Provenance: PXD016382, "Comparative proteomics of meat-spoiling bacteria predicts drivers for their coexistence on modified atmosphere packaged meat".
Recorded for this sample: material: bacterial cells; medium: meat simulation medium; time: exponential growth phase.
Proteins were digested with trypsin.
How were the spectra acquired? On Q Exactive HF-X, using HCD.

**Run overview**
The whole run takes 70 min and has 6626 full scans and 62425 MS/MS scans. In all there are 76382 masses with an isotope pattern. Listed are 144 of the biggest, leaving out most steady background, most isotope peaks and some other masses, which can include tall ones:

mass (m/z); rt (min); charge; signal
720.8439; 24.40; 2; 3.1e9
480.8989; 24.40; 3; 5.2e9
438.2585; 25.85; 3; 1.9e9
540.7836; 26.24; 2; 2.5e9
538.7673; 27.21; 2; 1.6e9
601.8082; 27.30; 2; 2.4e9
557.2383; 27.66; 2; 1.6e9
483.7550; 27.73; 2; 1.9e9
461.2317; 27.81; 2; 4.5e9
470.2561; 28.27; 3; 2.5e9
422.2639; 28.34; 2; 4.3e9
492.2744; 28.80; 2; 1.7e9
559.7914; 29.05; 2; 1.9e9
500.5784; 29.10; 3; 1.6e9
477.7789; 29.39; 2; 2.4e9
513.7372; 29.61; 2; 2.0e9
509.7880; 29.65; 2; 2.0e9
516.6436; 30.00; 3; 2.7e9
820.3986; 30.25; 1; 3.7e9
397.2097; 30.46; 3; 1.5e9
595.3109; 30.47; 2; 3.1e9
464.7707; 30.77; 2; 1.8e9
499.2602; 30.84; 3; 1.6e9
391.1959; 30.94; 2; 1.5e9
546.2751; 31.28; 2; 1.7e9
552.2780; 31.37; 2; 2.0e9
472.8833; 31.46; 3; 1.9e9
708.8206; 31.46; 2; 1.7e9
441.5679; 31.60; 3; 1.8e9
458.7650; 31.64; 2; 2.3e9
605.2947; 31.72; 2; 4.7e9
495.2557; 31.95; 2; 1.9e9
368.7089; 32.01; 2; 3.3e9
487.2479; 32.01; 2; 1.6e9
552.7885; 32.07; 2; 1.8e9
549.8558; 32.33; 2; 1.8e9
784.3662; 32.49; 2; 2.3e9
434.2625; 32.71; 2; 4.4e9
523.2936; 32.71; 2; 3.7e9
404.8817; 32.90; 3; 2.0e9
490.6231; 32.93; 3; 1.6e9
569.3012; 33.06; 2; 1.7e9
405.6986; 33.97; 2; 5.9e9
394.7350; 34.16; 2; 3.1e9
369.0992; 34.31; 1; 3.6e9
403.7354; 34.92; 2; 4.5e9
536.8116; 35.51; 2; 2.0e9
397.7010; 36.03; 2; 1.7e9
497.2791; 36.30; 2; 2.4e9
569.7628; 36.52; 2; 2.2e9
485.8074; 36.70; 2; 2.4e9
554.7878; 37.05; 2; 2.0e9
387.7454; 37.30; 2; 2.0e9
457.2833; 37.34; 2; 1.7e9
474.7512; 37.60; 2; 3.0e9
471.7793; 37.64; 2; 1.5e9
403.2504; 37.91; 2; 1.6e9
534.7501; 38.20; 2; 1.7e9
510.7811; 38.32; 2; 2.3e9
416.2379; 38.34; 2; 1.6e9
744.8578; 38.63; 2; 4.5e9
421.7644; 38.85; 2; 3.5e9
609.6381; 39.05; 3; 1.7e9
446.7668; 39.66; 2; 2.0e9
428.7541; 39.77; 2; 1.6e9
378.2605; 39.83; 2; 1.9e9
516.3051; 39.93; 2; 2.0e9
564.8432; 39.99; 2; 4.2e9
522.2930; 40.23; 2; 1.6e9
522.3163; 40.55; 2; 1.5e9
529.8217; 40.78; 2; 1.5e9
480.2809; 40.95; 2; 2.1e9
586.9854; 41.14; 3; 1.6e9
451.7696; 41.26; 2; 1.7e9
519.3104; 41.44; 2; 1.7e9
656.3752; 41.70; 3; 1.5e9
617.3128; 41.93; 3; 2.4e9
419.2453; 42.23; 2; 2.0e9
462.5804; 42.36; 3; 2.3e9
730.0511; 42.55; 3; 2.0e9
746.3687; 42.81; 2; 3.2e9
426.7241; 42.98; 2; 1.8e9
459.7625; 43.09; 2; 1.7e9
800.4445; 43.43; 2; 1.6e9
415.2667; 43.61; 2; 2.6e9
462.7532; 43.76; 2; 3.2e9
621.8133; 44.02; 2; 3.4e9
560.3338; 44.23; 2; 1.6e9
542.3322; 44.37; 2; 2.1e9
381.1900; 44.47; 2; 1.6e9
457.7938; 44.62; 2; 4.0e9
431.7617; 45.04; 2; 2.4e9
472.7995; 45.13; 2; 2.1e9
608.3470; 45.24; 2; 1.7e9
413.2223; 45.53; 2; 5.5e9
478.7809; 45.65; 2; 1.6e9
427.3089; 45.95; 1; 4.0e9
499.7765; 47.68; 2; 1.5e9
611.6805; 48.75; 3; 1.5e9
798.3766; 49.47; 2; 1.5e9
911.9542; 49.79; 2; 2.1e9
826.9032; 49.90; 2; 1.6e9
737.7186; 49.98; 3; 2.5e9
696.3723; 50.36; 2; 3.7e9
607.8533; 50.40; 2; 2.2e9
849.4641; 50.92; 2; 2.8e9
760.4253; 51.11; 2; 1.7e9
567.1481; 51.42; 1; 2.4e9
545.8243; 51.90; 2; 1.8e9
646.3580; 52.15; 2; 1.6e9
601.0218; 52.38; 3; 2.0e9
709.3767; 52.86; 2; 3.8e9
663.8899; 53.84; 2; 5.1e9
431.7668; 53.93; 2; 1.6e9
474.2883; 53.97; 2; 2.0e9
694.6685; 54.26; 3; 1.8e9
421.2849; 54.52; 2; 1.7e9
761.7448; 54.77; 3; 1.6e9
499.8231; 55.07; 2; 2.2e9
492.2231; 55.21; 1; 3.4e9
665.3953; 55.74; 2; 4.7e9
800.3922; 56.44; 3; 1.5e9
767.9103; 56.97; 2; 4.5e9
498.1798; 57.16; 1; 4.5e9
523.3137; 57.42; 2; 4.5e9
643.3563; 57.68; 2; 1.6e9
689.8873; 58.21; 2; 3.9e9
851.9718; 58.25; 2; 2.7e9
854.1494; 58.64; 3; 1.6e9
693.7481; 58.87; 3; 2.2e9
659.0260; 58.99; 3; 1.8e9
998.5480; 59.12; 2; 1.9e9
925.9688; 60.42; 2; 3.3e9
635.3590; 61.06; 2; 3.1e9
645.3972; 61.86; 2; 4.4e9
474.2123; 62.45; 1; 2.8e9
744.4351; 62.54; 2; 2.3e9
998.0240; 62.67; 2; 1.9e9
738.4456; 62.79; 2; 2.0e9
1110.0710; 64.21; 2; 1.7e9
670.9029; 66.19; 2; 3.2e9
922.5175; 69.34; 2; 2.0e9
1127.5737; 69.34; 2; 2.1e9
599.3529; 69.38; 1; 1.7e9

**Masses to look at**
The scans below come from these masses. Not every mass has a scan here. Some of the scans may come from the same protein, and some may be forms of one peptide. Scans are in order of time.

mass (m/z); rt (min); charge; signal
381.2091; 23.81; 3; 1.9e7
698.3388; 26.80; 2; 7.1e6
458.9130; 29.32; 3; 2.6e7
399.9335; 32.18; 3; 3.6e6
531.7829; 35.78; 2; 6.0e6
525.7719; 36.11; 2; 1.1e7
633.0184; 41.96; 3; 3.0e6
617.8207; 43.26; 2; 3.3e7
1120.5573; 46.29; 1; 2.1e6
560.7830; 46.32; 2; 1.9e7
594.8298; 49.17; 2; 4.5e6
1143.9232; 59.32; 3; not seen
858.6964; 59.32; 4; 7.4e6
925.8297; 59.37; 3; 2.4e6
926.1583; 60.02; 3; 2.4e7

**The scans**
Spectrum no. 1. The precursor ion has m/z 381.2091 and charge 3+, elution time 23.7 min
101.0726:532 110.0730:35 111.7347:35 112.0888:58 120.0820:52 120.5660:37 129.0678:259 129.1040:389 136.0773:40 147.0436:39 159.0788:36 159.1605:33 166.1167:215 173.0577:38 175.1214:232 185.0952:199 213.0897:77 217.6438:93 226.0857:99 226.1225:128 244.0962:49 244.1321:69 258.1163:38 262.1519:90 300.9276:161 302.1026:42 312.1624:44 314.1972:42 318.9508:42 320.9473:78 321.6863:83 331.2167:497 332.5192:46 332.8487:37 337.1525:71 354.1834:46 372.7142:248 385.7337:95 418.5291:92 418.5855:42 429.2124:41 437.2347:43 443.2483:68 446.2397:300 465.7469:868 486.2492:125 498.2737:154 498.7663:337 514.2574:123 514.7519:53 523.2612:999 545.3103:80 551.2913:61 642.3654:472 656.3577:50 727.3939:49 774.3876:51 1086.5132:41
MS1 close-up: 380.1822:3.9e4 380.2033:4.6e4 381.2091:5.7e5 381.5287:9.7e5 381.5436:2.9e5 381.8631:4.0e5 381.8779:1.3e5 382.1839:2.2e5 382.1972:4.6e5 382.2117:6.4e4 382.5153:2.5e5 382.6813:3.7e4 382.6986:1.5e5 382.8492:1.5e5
Top candidate: not identified

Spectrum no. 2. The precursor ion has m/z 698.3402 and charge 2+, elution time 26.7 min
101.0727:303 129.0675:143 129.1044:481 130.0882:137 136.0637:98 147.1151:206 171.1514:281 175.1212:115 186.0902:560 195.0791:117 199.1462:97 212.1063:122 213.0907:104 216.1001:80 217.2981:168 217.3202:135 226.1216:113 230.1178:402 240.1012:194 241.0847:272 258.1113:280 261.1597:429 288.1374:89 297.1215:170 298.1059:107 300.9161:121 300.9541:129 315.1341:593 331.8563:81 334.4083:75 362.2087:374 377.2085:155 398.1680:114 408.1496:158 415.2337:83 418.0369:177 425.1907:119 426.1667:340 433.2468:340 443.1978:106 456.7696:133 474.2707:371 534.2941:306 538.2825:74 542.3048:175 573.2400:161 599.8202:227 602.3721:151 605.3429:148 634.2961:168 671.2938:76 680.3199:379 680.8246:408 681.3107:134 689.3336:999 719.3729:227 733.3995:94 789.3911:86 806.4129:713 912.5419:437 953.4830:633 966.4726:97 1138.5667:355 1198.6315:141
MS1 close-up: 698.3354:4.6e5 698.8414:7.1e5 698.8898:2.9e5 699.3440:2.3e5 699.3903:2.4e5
Top candidate: QEGQFSNATATNK (0.99)
Peak assignments: 101.0727 (a1), 129.1044 (y1-H2O), 130.0882 (y1-NH3), 147.1151 (y1), 186.0902 (internal-GQ), 216.1001 (internal-TN), 230.1178 (a2), 240.1012 (b2-H2O), 241.0847 (b2-NH3), 258.1113 (b2), 261.1597 (y2), 297.1215 (b3-H2O), 298.1059 (b3-NH3), 315.1341 (b3), 362.2087 (y3), 415.2337 (y4-H2O), 426.1667 (b4-NH3), 433.2468 (y4), 443.1978 (b4), 534.2941 (y5), 573.2400 (b5-NH3), 689.3336 (precursor-H2O++), 719.3729 (y7), 789.3911 (y8-NH3), 806.4129 (y8), 953.4830 (y9), 1138.5667 (y11)

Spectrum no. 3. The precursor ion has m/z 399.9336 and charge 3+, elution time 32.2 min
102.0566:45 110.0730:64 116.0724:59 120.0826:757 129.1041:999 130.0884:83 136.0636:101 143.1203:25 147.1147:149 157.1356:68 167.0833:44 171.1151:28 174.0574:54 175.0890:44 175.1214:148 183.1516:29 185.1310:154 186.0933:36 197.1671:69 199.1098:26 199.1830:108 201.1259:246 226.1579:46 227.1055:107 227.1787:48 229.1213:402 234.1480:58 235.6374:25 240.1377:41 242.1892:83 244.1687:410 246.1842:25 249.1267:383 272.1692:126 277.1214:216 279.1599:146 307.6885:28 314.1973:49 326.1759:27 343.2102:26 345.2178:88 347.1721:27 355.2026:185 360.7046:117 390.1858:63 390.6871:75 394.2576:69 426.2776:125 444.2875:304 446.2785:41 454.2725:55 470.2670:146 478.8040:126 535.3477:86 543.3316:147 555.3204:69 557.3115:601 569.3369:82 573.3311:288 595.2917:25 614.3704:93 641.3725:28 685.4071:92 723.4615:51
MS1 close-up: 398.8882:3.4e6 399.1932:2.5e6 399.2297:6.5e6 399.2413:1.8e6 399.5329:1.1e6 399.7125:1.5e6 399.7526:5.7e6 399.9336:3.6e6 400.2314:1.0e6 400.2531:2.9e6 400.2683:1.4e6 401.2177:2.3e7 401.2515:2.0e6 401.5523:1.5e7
Top candidate: KIGISRPVISK (0.90)
Peak assignments: 129.1041 (y1-H2O), 130.0884 (y1-NH3), 147.1147 (y1), 234.1480 (y2), 242.1892 (b2), 394.2576 (precursor-NH3+++), 426.2776 (b8++), 478.8040 (y9++), 535.3477 (y10++)

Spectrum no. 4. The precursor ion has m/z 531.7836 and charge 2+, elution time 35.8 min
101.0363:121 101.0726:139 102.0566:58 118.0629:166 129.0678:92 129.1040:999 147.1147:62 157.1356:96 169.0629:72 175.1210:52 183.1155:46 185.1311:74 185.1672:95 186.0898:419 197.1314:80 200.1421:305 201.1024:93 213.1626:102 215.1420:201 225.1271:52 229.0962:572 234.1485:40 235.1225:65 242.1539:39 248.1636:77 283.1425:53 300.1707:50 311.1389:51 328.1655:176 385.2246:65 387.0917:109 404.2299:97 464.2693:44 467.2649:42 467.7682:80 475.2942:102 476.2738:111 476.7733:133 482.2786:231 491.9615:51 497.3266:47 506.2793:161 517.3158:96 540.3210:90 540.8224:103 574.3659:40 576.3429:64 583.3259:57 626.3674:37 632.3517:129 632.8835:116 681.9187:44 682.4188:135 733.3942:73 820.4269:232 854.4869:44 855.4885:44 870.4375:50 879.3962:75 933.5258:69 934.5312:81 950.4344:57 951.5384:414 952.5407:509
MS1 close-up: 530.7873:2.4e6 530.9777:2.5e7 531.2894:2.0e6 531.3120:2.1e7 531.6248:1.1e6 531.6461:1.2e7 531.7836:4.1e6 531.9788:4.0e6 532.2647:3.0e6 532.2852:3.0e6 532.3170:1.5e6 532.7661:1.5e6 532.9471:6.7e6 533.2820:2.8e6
Top candidate: ELSTDLTQR (0.90)
Peak assignments: 101.0726 (Q immonium), 102.0566 (a1), 175.1210 (y1), 215.1420 (a2), 225.1271 (b2-H2O), 404.2299 (y3), 517.3158 (y4), 733.3942 (y6), 820.4269 (y7), 870.4375 (b8-H2O)

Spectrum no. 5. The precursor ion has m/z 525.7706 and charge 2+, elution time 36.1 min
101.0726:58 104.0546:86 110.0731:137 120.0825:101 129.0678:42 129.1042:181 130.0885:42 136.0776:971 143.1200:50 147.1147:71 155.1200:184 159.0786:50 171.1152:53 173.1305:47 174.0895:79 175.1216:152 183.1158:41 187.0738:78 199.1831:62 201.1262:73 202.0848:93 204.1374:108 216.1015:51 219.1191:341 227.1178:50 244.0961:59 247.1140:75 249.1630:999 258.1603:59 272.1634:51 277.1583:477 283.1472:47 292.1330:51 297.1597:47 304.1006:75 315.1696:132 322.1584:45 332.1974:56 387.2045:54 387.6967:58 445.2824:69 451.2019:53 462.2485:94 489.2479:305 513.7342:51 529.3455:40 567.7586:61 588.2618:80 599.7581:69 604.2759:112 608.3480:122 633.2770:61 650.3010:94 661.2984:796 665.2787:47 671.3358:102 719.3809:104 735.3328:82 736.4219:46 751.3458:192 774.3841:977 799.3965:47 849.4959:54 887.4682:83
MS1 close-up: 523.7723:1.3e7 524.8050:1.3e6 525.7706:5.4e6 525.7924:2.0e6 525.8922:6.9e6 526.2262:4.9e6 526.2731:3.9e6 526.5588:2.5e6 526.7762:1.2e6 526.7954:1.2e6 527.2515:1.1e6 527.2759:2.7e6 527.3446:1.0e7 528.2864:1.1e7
Top candidate: YLIGN[Deamidated]GQER (0.99)
Peak assignments: 101.0726 (Q immonium), 136.0776 (Y immonium), 143.1200 (internal-IG-CO), 171.1152 (internal-IG), 175.1216 (y1), 249.1630 (a2), 277.1583 (b2), 387.6967 (y7++), 489.2479 (y4), 604.2759 (y5), 661.2984 (y6), 774.3841 (y7), 887.4682 (y8)

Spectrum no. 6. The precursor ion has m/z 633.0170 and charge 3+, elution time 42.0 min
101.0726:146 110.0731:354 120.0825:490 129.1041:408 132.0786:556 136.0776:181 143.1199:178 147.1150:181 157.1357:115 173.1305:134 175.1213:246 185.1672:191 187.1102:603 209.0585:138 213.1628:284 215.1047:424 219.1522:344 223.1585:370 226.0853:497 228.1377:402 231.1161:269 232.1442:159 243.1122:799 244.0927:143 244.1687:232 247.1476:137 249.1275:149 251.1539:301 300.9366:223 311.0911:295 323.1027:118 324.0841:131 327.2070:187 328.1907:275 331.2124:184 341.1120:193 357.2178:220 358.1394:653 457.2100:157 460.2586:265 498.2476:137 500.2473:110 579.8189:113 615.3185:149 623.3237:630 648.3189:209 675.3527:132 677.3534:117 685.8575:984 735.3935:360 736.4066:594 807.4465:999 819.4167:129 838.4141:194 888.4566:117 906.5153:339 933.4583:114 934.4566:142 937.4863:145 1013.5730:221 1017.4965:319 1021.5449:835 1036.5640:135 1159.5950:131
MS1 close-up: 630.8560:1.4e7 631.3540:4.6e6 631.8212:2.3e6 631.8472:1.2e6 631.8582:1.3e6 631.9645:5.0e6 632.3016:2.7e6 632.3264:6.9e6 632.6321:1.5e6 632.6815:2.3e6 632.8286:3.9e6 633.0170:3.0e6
Top candidate: DVIVVPDGQDNSPATLKK isolated at M+1 (0.90)
Peak assignments: 101.0726 (Q immonium), 129.1041 (y1-H2O), 147.1150 (y1), 187.1102 (a2), 215.1047 (b2), 328.1907 (b3), 579.8189 (y11++), 685.8575 (y13++), 735.3935 (y14++)

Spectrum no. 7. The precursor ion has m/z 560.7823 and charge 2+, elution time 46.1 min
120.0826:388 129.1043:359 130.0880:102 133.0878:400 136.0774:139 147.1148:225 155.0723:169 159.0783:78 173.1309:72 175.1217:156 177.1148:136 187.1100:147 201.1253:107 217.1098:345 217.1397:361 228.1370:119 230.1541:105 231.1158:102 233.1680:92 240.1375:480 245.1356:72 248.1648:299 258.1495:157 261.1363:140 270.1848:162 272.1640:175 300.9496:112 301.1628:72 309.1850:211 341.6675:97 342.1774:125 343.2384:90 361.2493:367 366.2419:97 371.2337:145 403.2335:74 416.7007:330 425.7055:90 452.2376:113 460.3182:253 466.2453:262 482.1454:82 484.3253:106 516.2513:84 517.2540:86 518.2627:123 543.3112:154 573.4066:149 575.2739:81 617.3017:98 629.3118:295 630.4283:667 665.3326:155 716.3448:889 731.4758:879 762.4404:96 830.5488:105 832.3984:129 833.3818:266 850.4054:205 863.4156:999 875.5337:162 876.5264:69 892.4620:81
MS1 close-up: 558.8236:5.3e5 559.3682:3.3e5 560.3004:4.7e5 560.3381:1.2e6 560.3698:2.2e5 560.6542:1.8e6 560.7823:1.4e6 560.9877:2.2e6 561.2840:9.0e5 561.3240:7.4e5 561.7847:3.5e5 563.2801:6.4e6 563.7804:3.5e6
Top candidate: GSIFSYYQR (0.99)
Peak assignments: 120.0826 (F immonium), 136.0774 (Y immonium), 175.1217 (y1), 230.1541 (a3), 240.1375 (b3-H2O), 258.1495 (b3), 466.2453 (y3), 629.3118 (y4), 716.3448 (y5), 863.4156 (y6)

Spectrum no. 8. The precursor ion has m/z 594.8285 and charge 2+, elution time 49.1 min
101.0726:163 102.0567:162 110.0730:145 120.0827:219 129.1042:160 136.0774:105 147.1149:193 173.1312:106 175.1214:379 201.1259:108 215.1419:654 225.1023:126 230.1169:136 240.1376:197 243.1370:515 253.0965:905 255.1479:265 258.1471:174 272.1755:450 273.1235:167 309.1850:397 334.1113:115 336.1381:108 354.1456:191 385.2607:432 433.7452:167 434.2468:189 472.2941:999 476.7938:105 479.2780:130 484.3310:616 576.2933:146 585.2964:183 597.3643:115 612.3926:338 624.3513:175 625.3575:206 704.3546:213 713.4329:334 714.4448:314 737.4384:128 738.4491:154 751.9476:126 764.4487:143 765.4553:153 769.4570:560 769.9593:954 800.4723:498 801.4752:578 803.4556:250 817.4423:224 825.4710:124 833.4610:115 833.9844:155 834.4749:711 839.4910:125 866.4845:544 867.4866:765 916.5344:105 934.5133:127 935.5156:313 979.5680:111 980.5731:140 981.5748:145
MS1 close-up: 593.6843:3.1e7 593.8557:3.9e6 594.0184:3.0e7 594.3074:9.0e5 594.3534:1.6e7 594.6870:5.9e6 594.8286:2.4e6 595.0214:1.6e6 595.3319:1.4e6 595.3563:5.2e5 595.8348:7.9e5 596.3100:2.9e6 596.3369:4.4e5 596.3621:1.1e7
Top candidate: none found

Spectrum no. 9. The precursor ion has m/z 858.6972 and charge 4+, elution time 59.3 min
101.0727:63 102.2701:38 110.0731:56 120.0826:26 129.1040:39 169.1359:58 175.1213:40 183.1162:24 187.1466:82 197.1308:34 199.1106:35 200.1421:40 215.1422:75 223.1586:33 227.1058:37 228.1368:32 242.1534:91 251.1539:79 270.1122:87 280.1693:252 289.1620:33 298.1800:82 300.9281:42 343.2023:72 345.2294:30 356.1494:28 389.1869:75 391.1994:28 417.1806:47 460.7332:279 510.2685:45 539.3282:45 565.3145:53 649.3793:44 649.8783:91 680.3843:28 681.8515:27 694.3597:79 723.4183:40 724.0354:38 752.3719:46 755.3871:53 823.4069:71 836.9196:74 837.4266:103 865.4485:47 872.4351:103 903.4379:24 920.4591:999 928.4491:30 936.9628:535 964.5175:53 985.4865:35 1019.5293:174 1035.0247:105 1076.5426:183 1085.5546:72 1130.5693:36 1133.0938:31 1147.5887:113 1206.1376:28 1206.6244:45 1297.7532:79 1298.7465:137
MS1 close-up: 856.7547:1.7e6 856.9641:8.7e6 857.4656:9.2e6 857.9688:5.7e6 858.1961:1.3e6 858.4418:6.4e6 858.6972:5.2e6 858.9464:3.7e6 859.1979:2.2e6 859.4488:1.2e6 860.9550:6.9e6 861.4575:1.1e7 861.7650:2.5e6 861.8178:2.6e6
Top candidate: HLN[Deamidated]GETVLVFNHFYAEPVTIQVPEEYLNR isolated at M+2 (0.90)
Peak assignments: 101.0727 (Q immonium), 110.0731 (H immonium), 120.0826 (F immonium), 169.1359 (internal-PV-CO), 175.1213 (y1), 187.1466 (internal-TI-CO), 197.1308 (internal-PV), 199.1106 (internal-EP-CO), 200.1421 (internal-QV-CO), 215.1422 (internal-TI), 223.1586 (a2), 227.1058 (internal-EP), 228.1368 (internal-QV), 242.1534 (internal-IQ), 251.1539 (b2), 280.1693 (internal-PVT-H2O), 289.1620 (y2), 298.1800 (internal-PVT), 343.2023 (internal-TIQ), 356.1494 (internal-PEE), 391.1994 (internal-YLN), 460.7332 (y7++), 510.2685 (y8++), 539.3282 (internal-PVTIQ), 565.3145 (y4), 681.8515 (b12++), 694.3597 (y5), 724.0354 (b19+++), 752.3719 (b7), 755.3871 (b13++), 823.4069 (y6), 836.9196 (b14++), 837.4266 (b14++ isotope), 865.4485 (b8), 872.4351 (b15++), 903.4379 (y7-NH3), 920.4591 (y7), 928.4491 (b16-NH3++), 936.9628 (b16++), 964.5175 (b9), 985.4865 (b17++), 1019.5293 (y8), 1035.0247 (b18++), 1076.5426 (b19-H2O++), 1085.5546 (b19++), 1130.5693 (y9-NH3), 1133.0938 (b20-H2O++), 1147.5887 (y9)

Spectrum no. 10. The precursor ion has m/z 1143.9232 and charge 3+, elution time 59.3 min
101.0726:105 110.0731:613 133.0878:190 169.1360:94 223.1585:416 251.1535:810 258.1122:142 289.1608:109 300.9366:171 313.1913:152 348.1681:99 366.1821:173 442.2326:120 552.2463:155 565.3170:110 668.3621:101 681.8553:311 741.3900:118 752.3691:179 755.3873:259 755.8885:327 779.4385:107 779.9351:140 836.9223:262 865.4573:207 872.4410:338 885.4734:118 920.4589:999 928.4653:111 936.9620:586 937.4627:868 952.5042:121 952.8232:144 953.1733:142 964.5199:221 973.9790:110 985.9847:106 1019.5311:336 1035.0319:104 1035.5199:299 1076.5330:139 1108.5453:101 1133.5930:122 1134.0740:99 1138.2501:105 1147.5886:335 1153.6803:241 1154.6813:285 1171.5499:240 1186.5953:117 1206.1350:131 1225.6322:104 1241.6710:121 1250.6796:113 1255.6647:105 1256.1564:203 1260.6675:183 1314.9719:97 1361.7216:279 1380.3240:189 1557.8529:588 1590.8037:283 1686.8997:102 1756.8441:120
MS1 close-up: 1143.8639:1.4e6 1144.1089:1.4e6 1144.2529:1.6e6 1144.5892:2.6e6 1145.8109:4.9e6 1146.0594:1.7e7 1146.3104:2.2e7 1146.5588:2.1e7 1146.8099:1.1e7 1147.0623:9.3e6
Top candidate: HLN[Deamidated]GETVLVFNHFYAEPVTIQVPEEYLNR (0.99)
Peak assignments: 101.0726 (Q immonium), 110.0731 (H immonium), 223.1585 (a2), 251.1535 (b2), 348.1681 (b3-H2O), 366.1821 (b3), 552.2463 (b5), 565.3170 (y4), 681.8553 (b12++), 752.3691 (b7), 755.3873 (b13++), 755.8885 (b13++ isotope), 836.9223 (b14++), 865.4573 (b8), 872.4410 (b15++), 920.4589 (y7), 936.9620 (b16++), 937.4627 (b16++ isotope), 964.5199 (b9), 1019.5311 (y8), 1035.0319 (b18++), 1076.5330 (b19-H2O++), 1138.2501 (precursor-NH3+++), 1147.5886 (y9), 1206.1350 (b21++), 1225.6322 (b11), 1255.6647 (b22++), 1256.1564 (b22++ isotope), 1260.6675 (y10), 1361.7216 (y11), 1557.8529 (y13), 1686.8997 (y14)

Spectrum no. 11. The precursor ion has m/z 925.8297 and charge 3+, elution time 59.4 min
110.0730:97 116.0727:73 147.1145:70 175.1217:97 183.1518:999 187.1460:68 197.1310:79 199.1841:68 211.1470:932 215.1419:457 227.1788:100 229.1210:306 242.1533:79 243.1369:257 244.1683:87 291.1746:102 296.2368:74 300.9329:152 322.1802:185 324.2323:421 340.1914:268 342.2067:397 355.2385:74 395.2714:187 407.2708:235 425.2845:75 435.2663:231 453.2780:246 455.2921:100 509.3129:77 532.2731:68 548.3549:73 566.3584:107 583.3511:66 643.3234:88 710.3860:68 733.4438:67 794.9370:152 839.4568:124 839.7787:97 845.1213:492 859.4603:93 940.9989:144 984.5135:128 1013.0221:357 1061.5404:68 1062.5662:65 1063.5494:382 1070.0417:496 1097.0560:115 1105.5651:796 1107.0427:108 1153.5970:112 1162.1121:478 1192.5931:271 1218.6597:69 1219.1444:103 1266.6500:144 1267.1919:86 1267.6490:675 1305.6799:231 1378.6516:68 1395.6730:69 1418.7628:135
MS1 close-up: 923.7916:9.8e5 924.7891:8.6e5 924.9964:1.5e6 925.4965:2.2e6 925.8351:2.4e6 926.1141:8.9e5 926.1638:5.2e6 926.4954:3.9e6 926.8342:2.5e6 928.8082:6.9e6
Top candidate: ELPIIANGSYEGLLLEHPSVYAYAR (0.98)
Peak assignments: 110.0730 (H immonium), 175.1217 (y1), 183.1518 (internal-LP-CO), 199.1841 (internal-II-CO), 211.1470 (internal-LP), 215.1419 (a2), 227.1788 (internal-II), 243.1369 (b2), 322.1802 (b3-H2O), 324.2323 (internal-LPI), 340.1914 (b3), 395.2714 (internal-PIIA), 425.2845 (a4), 435.2663 (b4-H2O), 453.2780 (b4), 509.3129 (internal-PIIAN), 532.2731 (y9++), 548.3549 (b5-H2O), 566.3584 (b5), 643.3234 (y5), 733.4438 (b7-H2O), 794.9370 (y14++), 845.1213 (y23+++), 859.4603 (y15++), 940.9989 (y16++), 984.5135 (y17++), 1013.0221 (y18++), 1061.5404 (y19-NH3++), 1063.5494 (y9), 1070.0417 (y19++), 1097.0560 (y20-NH3++), 1105.5651 (y20++), 1153.5970 (y21-NH3++), 1162.1121 (y21++), 1192.5931 (y10), 1218.6597 (y22++), 1267.1919 (y23++), 1305.6799 (y11), 1418.7628 (y12)

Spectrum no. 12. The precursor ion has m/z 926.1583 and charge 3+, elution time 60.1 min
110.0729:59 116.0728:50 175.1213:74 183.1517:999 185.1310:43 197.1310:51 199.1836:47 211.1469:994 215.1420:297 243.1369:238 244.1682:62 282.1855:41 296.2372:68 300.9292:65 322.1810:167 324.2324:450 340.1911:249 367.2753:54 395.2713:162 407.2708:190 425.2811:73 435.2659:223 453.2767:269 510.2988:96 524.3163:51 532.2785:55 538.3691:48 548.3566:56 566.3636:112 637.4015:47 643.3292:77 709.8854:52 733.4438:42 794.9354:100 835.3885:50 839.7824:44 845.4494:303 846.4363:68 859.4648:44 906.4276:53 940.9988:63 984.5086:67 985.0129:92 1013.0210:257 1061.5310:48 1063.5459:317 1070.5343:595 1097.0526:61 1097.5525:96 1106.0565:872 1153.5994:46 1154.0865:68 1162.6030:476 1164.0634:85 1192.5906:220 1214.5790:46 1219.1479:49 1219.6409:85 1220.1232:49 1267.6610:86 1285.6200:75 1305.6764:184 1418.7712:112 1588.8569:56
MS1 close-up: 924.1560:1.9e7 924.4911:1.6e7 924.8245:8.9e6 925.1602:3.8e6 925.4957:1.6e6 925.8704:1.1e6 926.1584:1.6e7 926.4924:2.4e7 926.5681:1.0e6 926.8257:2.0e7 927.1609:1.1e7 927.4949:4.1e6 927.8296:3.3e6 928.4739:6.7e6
Compared with scan 11, the neutral mass is about 0.99 Da heavier. Recurring here: scan 11's y10, y11, y12, y14++, y15++, y16++, y17++ and y18++. Shifted by that mass, divided by the ion's charge: scan 11's y19++ to 1070.5343, y20++ to 1106.0565, y21++ to 1162.6030, y22++ to 1219.1479, y23++ to 1267.6610.
Top candidate: ELPIIAN[Deamidated]GSYEGLLLEHPSVYAYAR (0.99)
Peak assignments: 110.0729 (H immonium), 175.1213 (y1), 183.1517 (internal-LP-CO), 185.1310 (internal-IA), 211.1469 (internal-LP), 215.1420 (a2), 243.1369 (b2), 322.1810 (b3-H2O), 324.2324 (internal-LPI), 340.1911 (b3), 395.2713 (internal-PIIA), 425.2811 (a4), 435.2659 (b4-H2O), 453.2767 (b4), 510.2988 (internal-PIIAN[Deamidated]), 532.2785 (y9++), 538.3691 (a5), 548.3566 (b5-H2O), 566.3636 (b5), 637.4015 (b6), 643.3292 (y5), 709.8854 (y12++), 794.9354 (y14++), 845.4494 (y23+++), 859.4648 (y15++), 940.9988 (y16++), 984.5086 (y17++), 985.0129 (y17++ isotope), 1013.0210 (y18++), 1061.5310 (y19-H2O++), 1063.5459 (y9), 1070.5343 (y19++), 1097.0526 (y20-H2O++), 1097.5525 (y20-H2O++ isotope), 1106.0565 (y20++), 1153.5994 (y21-H2O++), 1154.0865 (y21-NH3++), 1162.6030 (y21++), 1192.5906 (y10), 1219.1479 (y22++), 1219.6409 (y22++ isotope), 1267.6610 (y23++), 1305.6764 (y11), 1418.7712 (y12), 1588.8569 (y14)

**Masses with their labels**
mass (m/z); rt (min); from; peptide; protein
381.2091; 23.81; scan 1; not assigned; -
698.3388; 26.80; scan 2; QEGQFSNATATNK; WxL domain-containing protein (A0AAW9JZR6)
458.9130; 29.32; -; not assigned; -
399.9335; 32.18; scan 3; KIGISRPVISK; Sugar-binding transcriptional regulator (A0AAW9K355)
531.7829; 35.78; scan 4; ELSTDLTQR; Sugar-binding transcriptional regulator (A0AAW9K355)
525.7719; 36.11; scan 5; YLIGN[Deamidated]GQER; treC
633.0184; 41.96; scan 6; DVIVVPDGQDNSPATLKK isolated at M+1; Sugar-binding transcriptional regulator (A0AAW9K355)
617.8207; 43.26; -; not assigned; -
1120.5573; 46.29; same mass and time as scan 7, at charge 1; GSIFSYYQR; treC
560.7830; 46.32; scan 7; GSIFSYYQR; treC
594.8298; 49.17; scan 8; not assigned; -
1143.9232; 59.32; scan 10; HLN[Deamidated]GETVLVFNHFYAEPVTIQVPEEYLNR; treC
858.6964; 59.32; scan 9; HLN[Deamidated]GETVLVFNHFYAEPVTIQVPEEYLNR isolated at M+2; treC
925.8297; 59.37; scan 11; ELPIIANGSYEGLLLEHPSVYAYAR; treC
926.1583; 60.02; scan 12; ELPIIAN[Deamidated]GSYEGLLLEHPSVYAYAR; treC

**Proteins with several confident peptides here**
- Scans 3, 4 and 6: 3 peptides of Sugar-binding transcriptional regulator (RAK27_09510, A0AAW9K355). These scans cover residues 30-40, 77-94 and 254-262 of its 324 residues.
- Scans 5, 7, 9, 10, 11 and 12: 4 peptides of Alpha,alpha-phosphotrehalase (treC, A0AAW9K4P6). These scans cover residues 452-460, 467-520 and 524-532 of its 552 residues.